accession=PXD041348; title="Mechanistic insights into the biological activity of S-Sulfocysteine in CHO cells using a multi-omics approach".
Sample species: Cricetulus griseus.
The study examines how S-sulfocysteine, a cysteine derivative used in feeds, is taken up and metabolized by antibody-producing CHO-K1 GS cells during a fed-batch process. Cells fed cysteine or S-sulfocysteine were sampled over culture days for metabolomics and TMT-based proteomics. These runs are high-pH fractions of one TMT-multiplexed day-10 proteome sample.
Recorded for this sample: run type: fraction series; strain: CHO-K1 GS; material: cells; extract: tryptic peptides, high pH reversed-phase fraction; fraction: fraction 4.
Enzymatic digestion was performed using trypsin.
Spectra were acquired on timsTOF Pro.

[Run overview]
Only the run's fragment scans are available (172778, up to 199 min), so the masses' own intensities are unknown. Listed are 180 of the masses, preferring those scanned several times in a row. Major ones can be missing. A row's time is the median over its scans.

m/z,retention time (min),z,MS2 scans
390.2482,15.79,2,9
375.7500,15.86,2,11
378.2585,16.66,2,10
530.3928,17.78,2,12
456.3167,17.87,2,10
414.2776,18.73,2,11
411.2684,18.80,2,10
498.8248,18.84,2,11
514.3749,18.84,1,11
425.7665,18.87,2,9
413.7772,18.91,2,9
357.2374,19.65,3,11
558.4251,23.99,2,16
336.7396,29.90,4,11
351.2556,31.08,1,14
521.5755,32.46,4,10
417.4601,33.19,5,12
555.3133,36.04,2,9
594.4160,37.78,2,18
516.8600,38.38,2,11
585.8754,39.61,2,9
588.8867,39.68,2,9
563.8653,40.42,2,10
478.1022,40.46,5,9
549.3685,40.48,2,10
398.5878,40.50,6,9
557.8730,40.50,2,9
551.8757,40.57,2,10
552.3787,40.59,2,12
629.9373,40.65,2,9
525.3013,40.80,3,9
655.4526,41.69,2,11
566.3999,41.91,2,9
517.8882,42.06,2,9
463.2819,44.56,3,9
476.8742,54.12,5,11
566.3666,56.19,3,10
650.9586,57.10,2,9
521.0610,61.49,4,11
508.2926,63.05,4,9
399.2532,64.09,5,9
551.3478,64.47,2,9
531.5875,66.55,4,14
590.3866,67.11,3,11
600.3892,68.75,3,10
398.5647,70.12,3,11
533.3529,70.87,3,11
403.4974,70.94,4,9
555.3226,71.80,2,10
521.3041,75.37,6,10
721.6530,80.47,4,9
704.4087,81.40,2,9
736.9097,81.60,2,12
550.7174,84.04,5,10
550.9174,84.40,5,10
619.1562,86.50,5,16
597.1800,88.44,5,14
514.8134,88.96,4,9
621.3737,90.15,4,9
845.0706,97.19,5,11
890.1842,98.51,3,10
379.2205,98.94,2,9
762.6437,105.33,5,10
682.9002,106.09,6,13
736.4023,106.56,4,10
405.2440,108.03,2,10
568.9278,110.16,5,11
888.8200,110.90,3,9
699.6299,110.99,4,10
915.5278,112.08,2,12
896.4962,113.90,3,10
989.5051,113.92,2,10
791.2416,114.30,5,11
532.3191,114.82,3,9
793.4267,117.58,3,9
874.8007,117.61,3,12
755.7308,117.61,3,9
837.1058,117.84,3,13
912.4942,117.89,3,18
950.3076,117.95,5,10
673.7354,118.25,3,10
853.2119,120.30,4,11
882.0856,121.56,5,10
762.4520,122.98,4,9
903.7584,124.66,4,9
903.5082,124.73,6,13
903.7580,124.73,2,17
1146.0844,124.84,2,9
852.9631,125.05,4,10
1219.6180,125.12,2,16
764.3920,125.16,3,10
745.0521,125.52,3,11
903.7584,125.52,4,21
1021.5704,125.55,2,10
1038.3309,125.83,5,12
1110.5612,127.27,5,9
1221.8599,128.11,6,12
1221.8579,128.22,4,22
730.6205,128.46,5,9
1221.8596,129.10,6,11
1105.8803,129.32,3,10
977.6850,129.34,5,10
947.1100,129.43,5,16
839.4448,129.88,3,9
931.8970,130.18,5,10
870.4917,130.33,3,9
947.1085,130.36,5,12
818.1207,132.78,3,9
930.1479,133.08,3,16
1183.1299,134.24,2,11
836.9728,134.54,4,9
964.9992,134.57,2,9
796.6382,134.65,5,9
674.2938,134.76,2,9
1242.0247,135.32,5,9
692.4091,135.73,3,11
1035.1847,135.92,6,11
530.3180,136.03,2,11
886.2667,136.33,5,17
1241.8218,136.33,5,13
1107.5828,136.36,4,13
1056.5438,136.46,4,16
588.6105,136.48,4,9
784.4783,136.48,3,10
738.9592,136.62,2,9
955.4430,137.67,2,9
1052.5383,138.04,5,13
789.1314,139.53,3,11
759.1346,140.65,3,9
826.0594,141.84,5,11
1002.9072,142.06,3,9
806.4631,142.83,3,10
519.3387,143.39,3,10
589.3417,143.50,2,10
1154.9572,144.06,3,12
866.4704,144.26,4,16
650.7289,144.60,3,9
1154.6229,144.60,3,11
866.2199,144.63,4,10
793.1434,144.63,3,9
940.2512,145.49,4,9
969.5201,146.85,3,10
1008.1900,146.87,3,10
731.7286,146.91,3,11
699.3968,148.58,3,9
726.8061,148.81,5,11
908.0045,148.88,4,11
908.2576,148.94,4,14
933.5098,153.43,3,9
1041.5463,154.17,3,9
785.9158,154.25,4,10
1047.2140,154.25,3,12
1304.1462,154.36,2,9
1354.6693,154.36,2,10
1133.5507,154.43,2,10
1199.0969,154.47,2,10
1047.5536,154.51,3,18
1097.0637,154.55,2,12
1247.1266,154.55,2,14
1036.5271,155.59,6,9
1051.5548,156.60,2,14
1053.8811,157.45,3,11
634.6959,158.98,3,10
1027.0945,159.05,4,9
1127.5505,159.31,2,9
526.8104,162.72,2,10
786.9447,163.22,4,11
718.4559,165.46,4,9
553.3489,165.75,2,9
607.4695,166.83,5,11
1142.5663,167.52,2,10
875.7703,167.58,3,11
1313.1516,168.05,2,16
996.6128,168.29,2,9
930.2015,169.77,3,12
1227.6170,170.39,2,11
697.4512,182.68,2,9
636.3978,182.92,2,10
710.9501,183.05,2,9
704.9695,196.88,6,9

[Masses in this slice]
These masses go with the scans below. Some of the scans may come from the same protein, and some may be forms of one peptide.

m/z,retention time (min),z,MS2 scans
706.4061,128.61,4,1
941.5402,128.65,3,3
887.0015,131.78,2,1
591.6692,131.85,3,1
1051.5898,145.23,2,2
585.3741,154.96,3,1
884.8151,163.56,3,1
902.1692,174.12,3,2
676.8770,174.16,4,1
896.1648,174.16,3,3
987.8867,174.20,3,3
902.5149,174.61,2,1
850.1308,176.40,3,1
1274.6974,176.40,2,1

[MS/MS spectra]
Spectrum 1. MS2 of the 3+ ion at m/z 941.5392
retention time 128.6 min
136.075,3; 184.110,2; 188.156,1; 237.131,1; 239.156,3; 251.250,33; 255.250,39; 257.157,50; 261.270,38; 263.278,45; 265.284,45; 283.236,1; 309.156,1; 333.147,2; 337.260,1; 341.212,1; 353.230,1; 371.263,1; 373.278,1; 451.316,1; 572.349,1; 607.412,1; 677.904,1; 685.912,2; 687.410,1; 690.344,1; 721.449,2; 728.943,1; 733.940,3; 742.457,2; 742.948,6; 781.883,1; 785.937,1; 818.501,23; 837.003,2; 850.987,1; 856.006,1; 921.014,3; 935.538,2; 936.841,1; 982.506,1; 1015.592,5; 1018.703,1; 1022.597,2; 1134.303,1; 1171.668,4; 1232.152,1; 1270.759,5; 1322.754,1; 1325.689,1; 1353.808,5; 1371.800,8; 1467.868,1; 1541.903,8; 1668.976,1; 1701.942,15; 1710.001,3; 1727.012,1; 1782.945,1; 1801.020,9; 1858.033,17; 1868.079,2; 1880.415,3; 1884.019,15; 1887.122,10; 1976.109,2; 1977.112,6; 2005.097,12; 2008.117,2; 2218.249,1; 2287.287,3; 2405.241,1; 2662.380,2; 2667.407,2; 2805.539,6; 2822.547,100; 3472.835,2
Assigned peaks: 451.316 y1; 607.412 y3; 721.449 y4; 818.501 y5; 1022.597 y7; 1015.592 b3; 1270.759 b6; 1371.800 b7; 742.948 b8^2; 1541.903 b9; 1701.942 b10; 1801.020 b11; 1858.033 b12; 2005.097 b13; 1353.808 b7-H2O; 677.904 b7-NH3^2; 1467.868 b8-NH3; 733.940 b8-H2O^2; 921.014 b12-NH3^2; 1977.112 a13; 935.538 p-H2O^3; 136.075 immonium Y
Leading candidate: [TMTpro]-YK[TMTpro]DGVVTIGC[Carbamidomethyl]VGFPNVGK[TMTpro], 99%
Source protein: Guanine nucleotide-binding protein-like 1 (Gnl1, A0A8C2LI75)

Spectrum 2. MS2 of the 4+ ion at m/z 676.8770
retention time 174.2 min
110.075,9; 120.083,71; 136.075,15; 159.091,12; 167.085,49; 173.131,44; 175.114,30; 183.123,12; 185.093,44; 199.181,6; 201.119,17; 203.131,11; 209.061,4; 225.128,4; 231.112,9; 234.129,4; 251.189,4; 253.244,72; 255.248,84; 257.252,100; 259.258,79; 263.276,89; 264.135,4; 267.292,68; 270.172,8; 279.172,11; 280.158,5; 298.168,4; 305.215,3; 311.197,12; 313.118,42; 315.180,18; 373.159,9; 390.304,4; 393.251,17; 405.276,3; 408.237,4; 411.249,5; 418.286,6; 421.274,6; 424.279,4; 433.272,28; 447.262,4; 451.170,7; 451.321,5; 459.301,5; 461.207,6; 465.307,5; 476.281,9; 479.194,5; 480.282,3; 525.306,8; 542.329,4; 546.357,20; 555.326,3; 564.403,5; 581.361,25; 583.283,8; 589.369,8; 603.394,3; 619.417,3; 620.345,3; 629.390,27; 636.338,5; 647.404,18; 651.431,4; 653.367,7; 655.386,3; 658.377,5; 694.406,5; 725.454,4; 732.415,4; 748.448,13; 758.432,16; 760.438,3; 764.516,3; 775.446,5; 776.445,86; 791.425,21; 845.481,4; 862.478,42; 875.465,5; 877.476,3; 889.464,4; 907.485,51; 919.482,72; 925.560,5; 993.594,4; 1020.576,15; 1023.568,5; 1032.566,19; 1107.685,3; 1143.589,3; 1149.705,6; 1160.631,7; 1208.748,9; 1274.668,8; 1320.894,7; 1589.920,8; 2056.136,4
Assigned peaks: 476.281 y4; 589.369 y5; 791.425 y7; 919.482 y9; 1032.566 y10; 1160.631 y11; 1274.668 y12; 433.272 b1; 546.357 b2; 647.404 b3; 776.445 b4; 907.485 b5; 1020.576 b6; 1143.589 y11-NH3; 629.390 b3-H2O; 758.432 b4-H2O; 405.276 a1; 748.448 a4; 525.306 internal PSILN; 305.215 intact tag
Leading candidate: [TMTpro]-QLTEMLPSILNQLGADSLTSLR, 99%
Source protein: Transcription factor BTF3 (I79_016847, G3I0G1)

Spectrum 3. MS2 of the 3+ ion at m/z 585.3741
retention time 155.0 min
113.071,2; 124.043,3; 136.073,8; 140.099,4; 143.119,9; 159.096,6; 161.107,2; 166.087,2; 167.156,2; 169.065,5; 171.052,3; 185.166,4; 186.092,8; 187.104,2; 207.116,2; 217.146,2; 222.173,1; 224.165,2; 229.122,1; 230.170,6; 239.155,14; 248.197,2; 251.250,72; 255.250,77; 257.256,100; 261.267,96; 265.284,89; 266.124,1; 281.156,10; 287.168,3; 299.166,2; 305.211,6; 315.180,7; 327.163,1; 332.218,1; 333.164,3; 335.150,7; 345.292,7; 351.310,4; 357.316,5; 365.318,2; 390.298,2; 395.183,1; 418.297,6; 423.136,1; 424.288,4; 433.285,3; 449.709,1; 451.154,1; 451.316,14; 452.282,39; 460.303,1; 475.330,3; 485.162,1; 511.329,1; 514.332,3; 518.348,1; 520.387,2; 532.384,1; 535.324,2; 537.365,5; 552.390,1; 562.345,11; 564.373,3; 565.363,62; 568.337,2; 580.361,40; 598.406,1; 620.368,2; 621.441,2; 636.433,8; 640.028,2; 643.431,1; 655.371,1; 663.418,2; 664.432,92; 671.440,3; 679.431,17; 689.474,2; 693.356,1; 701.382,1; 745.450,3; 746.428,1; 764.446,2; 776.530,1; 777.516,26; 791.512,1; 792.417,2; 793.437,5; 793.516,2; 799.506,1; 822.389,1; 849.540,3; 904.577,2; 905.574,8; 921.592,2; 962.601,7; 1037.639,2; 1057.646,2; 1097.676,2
Assigned peaks: 451.316 y1; 580.361 y2; 679.431 y3; 849.540 y5; 452.282 b1; 565.363 b2; 664.432 b3; 777.516 b4; 905.574 b5; 962.601 b6; 562.345 y2-H2O; 424.288 a1; 537.365 a2; 636.433 a3; 305.211 intact tag
Leading candidate: [TMTpro]-FIVLQGLVEK[TMTpro], 99%
Source protein: Transcription factor BTF3 (I79_016847, G3I0G1)

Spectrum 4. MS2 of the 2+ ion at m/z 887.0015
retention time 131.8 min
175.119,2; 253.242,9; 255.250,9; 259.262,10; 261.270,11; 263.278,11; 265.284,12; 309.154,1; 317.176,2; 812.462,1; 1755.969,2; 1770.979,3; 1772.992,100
Assigned peaks: 175.119 y1; 812.462 y7; 1772.992 p
Leading candidate: [TMTpro]-GWTQALGPEQLLR, 60%
Source protein: Guanine nucleotide-binding protein-like 1 (Gnl1, A0A8C2LI75), if the peptide is right

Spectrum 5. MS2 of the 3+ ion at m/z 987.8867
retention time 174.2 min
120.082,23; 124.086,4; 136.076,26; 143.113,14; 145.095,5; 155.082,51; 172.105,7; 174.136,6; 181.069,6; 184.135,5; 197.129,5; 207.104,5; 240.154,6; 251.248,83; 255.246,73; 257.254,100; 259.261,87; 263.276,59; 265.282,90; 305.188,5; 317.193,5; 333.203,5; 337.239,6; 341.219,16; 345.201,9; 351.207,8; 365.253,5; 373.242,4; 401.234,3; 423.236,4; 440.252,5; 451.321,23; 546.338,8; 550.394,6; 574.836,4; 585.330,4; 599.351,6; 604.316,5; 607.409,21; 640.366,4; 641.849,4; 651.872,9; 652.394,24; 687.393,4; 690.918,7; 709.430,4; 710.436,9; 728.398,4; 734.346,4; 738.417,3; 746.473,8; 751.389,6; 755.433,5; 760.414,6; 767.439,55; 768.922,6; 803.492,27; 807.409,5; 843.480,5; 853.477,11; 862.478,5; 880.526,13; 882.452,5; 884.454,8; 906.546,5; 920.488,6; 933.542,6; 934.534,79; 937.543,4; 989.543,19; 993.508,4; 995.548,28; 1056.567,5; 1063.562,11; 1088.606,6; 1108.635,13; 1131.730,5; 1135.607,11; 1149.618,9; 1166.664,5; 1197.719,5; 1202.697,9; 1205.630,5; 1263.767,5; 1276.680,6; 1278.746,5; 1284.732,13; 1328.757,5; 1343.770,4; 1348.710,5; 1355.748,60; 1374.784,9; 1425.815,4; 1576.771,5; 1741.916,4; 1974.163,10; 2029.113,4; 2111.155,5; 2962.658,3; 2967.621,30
Assigned peaks: nothing assigned
Leading candidate: unassigned

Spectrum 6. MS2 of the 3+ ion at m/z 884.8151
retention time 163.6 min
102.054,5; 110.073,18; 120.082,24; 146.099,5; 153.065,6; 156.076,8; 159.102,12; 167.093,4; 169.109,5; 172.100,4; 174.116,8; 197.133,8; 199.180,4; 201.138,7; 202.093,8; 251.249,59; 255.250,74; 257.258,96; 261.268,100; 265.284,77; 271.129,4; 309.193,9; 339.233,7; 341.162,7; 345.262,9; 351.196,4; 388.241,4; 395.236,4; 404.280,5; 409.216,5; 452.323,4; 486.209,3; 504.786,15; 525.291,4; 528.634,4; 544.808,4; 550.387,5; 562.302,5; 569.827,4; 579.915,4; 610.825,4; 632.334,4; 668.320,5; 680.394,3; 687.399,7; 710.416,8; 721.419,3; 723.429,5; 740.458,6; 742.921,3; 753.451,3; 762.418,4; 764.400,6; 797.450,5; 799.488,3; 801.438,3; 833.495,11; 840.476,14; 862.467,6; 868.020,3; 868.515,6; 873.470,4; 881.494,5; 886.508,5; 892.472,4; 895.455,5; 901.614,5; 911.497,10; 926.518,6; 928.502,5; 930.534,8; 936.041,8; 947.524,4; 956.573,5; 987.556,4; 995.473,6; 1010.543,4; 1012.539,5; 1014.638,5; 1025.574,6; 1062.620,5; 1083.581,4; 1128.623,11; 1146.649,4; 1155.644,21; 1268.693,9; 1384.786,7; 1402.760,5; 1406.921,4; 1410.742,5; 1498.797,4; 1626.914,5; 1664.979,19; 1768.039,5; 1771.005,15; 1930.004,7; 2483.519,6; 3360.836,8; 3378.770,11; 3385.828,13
Assigned peaks: 550.387 y2; 710.416 y3; 797.450 y4; 911.497 y5; 1012.539 y6; 840.476 b5; 1268.693 b9; 721.419 b4-H2O; 102.054 immonium E; 120.082 immonium F
Leading candidate: [TMTpro]-SFSLTSVELQMLTNSC[Carbamidomethyl]VK[TMTpro], 90%
Source protein: BCR activator of RhoGEF and GTPase (Bcr, A0A8C2N0E3)

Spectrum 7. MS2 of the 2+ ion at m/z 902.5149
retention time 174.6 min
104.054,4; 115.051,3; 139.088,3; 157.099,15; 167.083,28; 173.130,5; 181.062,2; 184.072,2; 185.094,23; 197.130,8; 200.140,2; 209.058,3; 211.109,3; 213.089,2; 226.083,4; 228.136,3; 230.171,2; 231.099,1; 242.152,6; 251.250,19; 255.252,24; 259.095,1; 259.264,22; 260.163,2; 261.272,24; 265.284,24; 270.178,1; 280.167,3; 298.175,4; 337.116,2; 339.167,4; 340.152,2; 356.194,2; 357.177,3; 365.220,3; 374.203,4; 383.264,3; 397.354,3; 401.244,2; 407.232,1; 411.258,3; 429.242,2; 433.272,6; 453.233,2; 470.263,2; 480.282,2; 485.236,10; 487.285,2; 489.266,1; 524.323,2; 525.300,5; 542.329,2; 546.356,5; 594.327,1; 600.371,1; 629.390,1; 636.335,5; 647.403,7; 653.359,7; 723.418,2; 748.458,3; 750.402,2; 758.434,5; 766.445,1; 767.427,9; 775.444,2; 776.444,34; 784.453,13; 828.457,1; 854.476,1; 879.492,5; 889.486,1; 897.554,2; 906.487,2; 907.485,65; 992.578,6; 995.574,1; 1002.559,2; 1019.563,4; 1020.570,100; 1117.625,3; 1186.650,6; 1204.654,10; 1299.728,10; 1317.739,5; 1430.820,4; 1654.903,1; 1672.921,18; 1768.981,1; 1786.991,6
Against scan 2, the neutral mass is about 900.46 Da lighter. Shared peaks include scan 2's b1, b2, b3, b4, b5 and b6. Shifted by that mass: scan 2's y11 to 260.163 (y2 here), y12 to 374.203 (y3 here).
Assigned peaks: 260.163 y2; 374.203 y3; 487.285 y4; 600.371 y5; 784.453 y7; 433.272 b1; 546.356 b2; 647.403 b3; 776.444 b4; 907.485 b5; 1020.570 b6; 1117.625 b7; 1204.654 b8; 1317.739 b9; 1430.820 b10; 1672.921 b12; 356.194 y3-H2O; 357.177 y3-NH3; 470.263 y4-NH3; 766.445 y7-H2O; 767.427 y7-NH3; 629.390 b3-H2O; 758.434 b4-H2O; 1002.559 b6-H2O; 1186.650 b8-H2O; 1299.728 b9-H2O; 1654.903 b12-H2O; 879.492 a5; 992.578 a6; 200.140 internal LN-CO; 228.136 internal LN; 231.099 internal TE; 280.167 internal LPS-H2O; 298.175 internal LPS; 411.258 internal LPSI; 525.300 internal PSILN; 653.359 internal PSILNQ; 104.054 immonium M
Leading candidate: [TMTpro]-QLTEMLPSILNQL, 99%
Source protein: Transcription factor BTF3 (I79_016847, G3I0G1)

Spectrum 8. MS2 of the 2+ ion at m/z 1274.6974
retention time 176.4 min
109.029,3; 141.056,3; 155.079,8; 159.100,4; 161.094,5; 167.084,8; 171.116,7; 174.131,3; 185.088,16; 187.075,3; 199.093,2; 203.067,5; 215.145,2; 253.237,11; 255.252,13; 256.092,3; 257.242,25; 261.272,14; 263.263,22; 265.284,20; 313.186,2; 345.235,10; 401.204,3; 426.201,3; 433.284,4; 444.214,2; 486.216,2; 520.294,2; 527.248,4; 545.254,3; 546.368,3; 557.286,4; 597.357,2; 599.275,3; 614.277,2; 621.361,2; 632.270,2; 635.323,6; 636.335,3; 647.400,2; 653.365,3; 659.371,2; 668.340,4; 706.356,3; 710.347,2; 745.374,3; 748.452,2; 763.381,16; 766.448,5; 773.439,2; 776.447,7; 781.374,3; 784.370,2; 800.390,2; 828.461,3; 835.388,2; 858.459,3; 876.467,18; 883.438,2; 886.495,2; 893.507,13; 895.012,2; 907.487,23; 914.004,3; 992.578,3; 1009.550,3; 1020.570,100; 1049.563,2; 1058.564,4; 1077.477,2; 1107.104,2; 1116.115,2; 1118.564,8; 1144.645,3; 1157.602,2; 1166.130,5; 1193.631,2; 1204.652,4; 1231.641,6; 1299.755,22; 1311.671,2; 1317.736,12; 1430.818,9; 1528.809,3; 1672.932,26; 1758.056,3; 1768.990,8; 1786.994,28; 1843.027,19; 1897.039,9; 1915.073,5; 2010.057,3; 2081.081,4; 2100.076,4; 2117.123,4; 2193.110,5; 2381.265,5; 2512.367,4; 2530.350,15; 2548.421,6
Against scan 2, this peptide measures about 156.10 Da lighter. Shared peaks include that scan's b3, b4, b5 and b6. Shifted by that mass: that scan's y7 to 635.323 (y6 here), y9 to 763.381 (y8 here), y10 to 876.467 (y9 here), y12 to 1118.564 (y11 here).
Assigned peaks: 520.294 y5; 635.323 y6; 706.356 y7; 763.381 y8; 876.467 y9; 1118.564 y11; 1231.641 y12; 1528.809 y15; 647.400 b3; 776.447 b4; 907.487 b5; 1020.570 b6; 1204.652 b8; 1317.736 b9; 1430.818 b10; 1672.932 b12; 1843.027 b14; 745.374 y8-H2O; 858.459 y9-H2O; 1768.990 b13-NH3; 1897.039 b15-NH3; 748.452 a4; 992.578 a6; 203.067 internal DS
Leading candidate: [TMTpro]-QLTEMLPSILNQLGADSLTSL, 95%; else [TMTpro]-LQTEMLPSILNQLGADSLTSL, 5%
The order of two neighbouring residues is in doubt.
Source protein: Transcription factor BTF3 (I79_016847, G3I0G1)

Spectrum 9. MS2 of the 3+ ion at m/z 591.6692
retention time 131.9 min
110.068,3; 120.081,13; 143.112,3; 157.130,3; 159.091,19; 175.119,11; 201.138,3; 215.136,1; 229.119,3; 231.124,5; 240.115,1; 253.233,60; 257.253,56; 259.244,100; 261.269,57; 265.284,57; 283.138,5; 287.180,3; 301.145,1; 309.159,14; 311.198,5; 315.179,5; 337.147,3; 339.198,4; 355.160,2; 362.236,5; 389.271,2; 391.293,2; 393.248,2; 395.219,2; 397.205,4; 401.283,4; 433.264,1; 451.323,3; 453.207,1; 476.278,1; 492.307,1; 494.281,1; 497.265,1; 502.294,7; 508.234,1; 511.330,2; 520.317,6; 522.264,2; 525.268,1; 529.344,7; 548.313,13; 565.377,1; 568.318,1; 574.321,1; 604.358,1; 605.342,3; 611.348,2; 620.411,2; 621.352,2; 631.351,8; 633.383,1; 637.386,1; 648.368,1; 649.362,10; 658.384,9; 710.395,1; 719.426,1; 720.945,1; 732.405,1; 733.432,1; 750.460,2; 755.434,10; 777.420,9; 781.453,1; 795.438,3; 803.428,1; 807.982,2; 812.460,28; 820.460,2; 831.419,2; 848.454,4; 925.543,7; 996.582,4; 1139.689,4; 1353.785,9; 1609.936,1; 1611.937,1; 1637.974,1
Assigned peaks: 175.119 y1; 401.283 y3; 529.344 y4; 658.384 y5; 755.434 y6; 812.460 y7; 925.543 y8; 996.582 y9; 362.236 b1; 548.313 b2; 649.362 b3; 777.420 b4; 848.454 b5; 511.330 y4-H2O; 795.438 y7-NH3; 631.351 b3-H2O; 831.419 b5-NH3; 520.317 a2; 820.460 a5; 337.147 internal PEQ-H2O; 355.160 internal PEQ; 397.205 internal LGPE; 159.091 immonium W
Leading candidate: [TMTpro]-GWTQALGPEQLLR, 99%
Source protein: Guanine nucleotide-binding protein-like 1 (Gnl1, A0A8C2LI75)

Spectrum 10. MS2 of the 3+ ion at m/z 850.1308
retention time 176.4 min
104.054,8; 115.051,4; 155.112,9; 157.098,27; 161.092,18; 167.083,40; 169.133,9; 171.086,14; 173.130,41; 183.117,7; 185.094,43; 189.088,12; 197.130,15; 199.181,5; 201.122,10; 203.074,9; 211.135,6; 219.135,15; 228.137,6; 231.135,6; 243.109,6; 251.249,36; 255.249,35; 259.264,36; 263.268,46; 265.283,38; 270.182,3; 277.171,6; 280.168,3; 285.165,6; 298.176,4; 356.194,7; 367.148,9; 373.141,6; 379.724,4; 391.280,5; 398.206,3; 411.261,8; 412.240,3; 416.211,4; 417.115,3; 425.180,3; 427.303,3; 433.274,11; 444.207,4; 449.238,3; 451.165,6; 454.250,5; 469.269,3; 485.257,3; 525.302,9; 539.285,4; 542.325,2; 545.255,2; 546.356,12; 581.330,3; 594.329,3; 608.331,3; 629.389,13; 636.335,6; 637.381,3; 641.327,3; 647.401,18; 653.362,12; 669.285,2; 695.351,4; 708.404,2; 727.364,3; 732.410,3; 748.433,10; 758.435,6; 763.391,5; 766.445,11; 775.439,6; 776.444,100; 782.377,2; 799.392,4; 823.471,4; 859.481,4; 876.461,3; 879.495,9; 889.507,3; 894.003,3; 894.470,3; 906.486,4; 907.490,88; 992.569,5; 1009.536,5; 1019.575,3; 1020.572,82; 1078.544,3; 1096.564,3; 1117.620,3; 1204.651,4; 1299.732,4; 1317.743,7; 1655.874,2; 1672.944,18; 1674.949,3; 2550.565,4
Same neutral mass as scan 8, in a different charge state and at about the same time. Shared peaks include that scan's b4, b5, b6, b8, b9, b12, y8 and y9.
Assigned peaks: 219.135 y2; 763.391 y8; 876.461 y9; 433.274 b1; 546.356 b2; 647.401 b3; 776.444 b4; 907.490 b5; 1020.572 b6; 1117.620 b7; 1204.651 b8; 1317.743 b9; 1672.944 b12; 201.122 y2-H2O; 629.389 b3-H2O; 758.435 b4-H2O; 1299.732 b9-H2O; 1655.874 b12-NH3; 879.495 a5; 280.168 internal LPS-H2O; 298.176 internal LPS; 356.194 internal LNQ; 411.261 internal LPSI; 525.302 internal PSILN; 653.362 internal PSILNQ; 104.054 immonium M
Leading candidate: [TMTpro]-QLTEMLPSILNQLGADSLTSL, 98%
Source protein: Transcription factor BTF3 (I79_016847, G3I0G1)

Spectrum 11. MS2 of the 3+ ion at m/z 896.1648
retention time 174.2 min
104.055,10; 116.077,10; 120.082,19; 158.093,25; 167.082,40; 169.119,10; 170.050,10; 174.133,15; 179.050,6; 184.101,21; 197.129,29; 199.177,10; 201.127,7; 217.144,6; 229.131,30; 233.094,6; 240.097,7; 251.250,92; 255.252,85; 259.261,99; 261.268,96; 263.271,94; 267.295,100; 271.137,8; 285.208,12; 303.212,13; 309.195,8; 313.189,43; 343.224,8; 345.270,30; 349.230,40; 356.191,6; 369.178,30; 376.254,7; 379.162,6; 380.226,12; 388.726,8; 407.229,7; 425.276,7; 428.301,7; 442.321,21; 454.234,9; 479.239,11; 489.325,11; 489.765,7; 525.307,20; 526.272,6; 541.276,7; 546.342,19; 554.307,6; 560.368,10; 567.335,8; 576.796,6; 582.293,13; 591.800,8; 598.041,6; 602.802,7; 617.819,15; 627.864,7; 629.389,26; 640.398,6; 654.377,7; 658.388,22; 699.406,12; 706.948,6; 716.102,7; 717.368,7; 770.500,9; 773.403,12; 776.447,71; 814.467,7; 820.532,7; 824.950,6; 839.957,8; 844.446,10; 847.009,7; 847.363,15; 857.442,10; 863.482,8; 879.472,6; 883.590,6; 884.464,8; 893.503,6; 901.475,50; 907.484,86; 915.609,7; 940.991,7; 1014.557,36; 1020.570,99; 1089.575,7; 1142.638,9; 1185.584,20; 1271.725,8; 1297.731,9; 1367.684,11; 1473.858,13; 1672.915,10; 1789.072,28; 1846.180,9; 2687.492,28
Assigned peaks: 658.388 y6; 773.403 y7; 844.446 y8; 901.475 y9; 1014.557 y10; 776.447 b4; 907.484 b5; 1020.570 b6; 1672.915 b12; 158.093 y1-NH3; 824.950 y16-H2O^2; 629.389 b3-H2O; 356.191 internal LNQ; 104.055 immonium M
Leading candidate: [TMTpro]-QLTEMLPSILNQLGADSLT[Dehydrated]SLR, 15%; else [TMTpro]-QLTEMLPSILNQLGADSLTS[Dehydrated]LR, 10%; else [TMTpro]-QLTEMLPSILNQLGADS[Dehydrated]LTSLR, 10%
Same sequence; the site is what is uncertain.
Source protein: Transcription factor BTF3 (I79_016847, G3I0G1), if the peptide is right

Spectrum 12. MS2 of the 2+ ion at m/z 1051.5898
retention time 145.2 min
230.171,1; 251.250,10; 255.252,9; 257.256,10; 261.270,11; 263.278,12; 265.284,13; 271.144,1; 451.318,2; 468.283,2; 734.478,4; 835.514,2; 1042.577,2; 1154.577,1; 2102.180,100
Assigned peaks: 451.318 y1; 734.478 y4; 835.514 y5; 468.283 b1; 1154.577 b6; 1042.577 p-H2O^2; 2102.180 p
Leading candidate: [TMTpro]-YFQTYFLTPSVK[TMTpro], 90%
Source protein: Guanine nucleotide-binding protein-like 1 (Gnl1, A0A8C2LI75)

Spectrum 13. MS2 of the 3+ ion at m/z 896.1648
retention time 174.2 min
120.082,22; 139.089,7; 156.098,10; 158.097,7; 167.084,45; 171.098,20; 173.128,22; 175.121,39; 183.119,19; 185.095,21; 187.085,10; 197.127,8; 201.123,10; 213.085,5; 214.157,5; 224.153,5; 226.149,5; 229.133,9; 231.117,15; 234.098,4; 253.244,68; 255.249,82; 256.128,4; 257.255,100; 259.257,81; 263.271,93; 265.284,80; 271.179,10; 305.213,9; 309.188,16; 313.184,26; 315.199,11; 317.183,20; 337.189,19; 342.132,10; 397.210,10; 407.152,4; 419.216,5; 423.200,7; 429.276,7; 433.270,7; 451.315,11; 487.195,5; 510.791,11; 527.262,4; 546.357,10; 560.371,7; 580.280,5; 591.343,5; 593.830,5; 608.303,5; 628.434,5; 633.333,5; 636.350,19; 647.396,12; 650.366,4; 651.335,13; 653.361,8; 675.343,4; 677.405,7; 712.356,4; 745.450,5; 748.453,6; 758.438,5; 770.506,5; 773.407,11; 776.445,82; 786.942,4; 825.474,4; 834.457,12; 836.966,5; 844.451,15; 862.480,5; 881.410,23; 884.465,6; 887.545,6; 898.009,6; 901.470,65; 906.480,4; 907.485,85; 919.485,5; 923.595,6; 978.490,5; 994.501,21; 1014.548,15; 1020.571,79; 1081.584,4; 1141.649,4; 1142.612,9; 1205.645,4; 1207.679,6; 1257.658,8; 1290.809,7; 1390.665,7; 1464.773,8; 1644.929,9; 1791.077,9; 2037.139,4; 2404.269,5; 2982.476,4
Assigned peaks: nothing assigned
Leading candidate: unknown

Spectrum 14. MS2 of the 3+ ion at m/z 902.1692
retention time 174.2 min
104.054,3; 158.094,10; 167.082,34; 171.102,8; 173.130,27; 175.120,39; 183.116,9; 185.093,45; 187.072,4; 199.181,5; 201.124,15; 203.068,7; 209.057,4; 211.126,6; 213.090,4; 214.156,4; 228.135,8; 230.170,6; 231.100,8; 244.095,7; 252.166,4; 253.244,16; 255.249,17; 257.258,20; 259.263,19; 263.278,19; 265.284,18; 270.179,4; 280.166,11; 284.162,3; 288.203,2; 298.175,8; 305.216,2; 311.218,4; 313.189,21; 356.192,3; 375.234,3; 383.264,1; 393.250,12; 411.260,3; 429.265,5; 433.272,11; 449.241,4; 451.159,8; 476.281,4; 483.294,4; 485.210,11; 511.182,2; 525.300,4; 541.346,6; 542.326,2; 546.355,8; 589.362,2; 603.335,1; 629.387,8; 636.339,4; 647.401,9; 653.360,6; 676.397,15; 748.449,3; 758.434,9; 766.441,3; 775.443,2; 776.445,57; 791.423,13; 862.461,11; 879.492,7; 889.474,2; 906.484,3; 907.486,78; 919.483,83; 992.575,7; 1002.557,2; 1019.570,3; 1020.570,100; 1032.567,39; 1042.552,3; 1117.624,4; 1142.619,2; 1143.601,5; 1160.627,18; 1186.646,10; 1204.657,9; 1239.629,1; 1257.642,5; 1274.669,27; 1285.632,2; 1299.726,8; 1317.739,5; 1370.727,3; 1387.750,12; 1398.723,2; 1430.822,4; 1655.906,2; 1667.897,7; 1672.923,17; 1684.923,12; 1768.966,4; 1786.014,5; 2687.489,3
Same neutral mass as scan 2, in a different charge state and at about the same time. Shared peaks include scan 2's b6, y4, y5, y7, y9, y10, y11 and y12.
Assigned peaks: 175.120 y1; 288.203 y2; 375.234 y3; 476.281 y4; 589.362 y5; 676.397 y6; 791.423 y7; 862.461 y8; 919.483 y9; 1032.567 y10; 1160.627 y11; 1274.669 y12; 1387.750 y13; 1684.923 y16; 433.272 b1; 546.355 b2; 647.401 b3; 776.445 b4; 907.486 b5; 1020.570 b6; 1117.624 b7; 1204.657 b8; 1317.739 b9; 1430.822 b10; 1672.923 b12; 1786.014 b13; 158.094 y1-NH3; 1142.619 y11-H2O; 1143.601 y11-NH3; 1257.642 y12-NH3; 1370.727 y13-NH3; 1667.897 y16-NH3; 629.387 b3-H2O; 758.434 b4-H2O; 889.474 b5-H2O; 1002.557 b6-H2O; 1186.646 b8-H2O; 1299.726 b9-H2O; 1655.906 b12-NH3; 1768.966 b13-NH3; 748.449 a4; 879.492 a5; 992.575 a6; 167.082 internal PS-H2O; 173.130 internal SI-CO; 185.093 internal PS; 187.072 internal AD; 201.124 internal SI; 203.068 internal DS; 228.135 internal LN; 280.166 internal LPS-H2O; 298.175 internal LPS; 356.192 internal LNQ; 411.260 internal LPSI; 525.300 internal PSILN; 653.360 internal PSILNQ; 104.054 immonium M; 305.216 intact tag
Leading candidate: [TMTpro]-QLTEMLPSILNQLGADSLTSLR, 99%
Source protein: Transcription factor BTF3 (I79_016847, G3I0G1)

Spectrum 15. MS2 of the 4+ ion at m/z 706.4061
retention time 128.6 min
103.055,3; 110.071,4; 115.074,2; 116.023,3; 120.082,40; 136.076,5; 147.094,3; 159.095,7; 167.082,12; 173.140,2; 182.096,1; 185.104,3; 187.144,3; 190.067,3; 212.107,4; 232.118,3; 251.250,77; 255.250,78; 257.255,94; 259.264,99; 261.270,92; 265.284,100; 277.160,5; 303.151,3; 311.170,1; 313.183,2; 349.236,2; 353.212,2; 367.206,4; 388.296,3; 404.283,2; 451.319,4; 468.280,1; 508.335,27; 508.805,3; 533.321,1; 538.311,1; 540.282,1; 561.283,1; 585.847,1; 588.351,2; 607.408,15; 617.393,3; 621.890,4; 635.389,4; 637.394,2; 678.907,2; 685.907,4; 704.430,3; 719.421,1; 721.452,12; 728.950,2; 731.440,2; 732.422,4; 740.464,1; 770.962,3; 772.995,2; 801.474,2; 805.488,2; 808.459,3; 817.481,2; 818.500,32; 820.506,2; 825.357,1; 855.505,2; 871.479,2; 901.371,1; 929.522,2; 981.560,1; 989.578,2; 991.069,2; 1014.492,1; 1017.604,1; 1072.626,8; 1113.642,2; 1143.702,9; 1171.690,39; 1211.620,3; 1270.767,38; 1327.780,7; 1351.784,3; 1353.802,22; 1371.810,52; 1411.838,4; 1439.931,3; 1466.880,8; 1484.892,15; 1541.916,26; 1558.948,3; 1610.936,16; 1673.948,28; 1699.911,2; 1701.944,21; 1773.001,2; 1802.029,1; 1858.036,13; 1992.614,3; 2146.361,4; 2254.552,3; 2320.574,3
Same neutral mass as scan 1, in a different charge state and at about the same time. Shared peaks include scan 1's b7, b9, b10, b12, y1, y3, y4 and y5.
Assigned peaks: 451.319 y1; 508.335 y2; 607.408 y3; 721.452 y4; 818.500 y5; 468.280 b1; 1072.626 b4; 1171.690 b5; 1270.767 b6; 1371.810 b7; 1484.892 b8; 1541.916 b9; 1701.944 b10; 1858.036 b12; 929.522 b12^2; 704.430 y4-NH3; 801.474 y5-NH3; 1353.802 b7-H2O; 1466.880 b8-H2O; 1143.702 a5; 1673.948 a10; 311.170 internal PNV; 120.082 immonium F; 136.076 immonium Y
Leading candidate: [TMTpro]-YK[TMTpro]DGVVTIGC[Carbamidomethyl]VGFPNVGK[TMTpro], 99%
Source protein: Guanine nucleotide-binding protein-like 1 (Gnl1, A0A8C2LI75)

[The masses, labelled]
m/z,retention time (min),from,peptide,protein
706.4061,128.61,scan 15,[TMTpro]-YK[TMTpro]DGVVTIGC[Carbamidomethyl]VGFPNVGK[TMTpro],Gnl1
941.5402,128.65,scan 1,[TMTpro]-YK[TMTpro]DGVVTIGC[Carbamidomethyl]VGFPNVGK[TMTpro],Gnl1
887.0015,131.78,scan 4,[TMTpro]-GWTQALGPEQLLR (uncertain),"Gnl1, if the peptide is right"
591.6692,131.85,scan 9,[TMTpro]-GWTQALGPEQLLR,Gnl1
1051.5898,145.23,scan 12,[TMTpro]-YFQTYFLTPSVK[TMTpro],Gnl1
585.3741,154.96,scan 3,[TMTpro]-FIVLQGLVEK[TMTpro],Transcription factor BTF3 (G3I0G1)
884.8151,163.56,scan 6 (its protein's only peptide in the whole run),[TMTpro]-SFSLTSVELQMLTNSC[Carbamidomethyl]VK[TMTpro],Bcr (rests on one peptide)
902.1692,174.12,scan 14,[TMTpro]-QLTEMLPSILNQLGADSLTSLR,Transcription factor BTF3 (G3I0G1)
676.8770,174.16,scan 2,[TMTpro]-QLTEMLPSILNQLGADSLTSLR,Transcription factor BTF3 (G3I0G1)
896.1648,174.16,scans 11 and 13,[TMTpro]-QLTEMLPSILNQLGADSLT[Dehydrated]SLR (only a guess),"Transcription factor BTF3 (G3I0G1), if the peptide is right"
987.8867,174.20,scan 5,no label,-
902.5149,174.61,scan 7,[TMTpro]-QLTEMLPSILNQL,Transcription factor BTF3 (G3I0G1)
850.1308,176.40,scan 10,[TMTpro]-QLTEMLPSILNQLGADSLTSL,Transcription factor BTF3 (G3I0G1)
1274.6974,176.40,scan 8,[TMTpro]-QLTEMLPSILNQLGADSLTSL,Transcription factor BTF3 (G3I0G1)

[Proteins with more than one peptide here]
- Scans 1, 9, 12 and 15: 3 peptides of Guanine nucleotide-binding protein-like 1 (Gnl1, A0A8C2LI75). These scans cover residues 280-292, 356-373 and 397-408 of its 608 residues. Scan 4 may belong here too.
- Scans 2, 3, 7, 8, 10 and 14: 4 peptides of Transcription factor BTF3 (I79_016847, G3I0G1). These scans cover residues 142-163 and 464-473 of its 528 residues. Scan 11 may belong here too.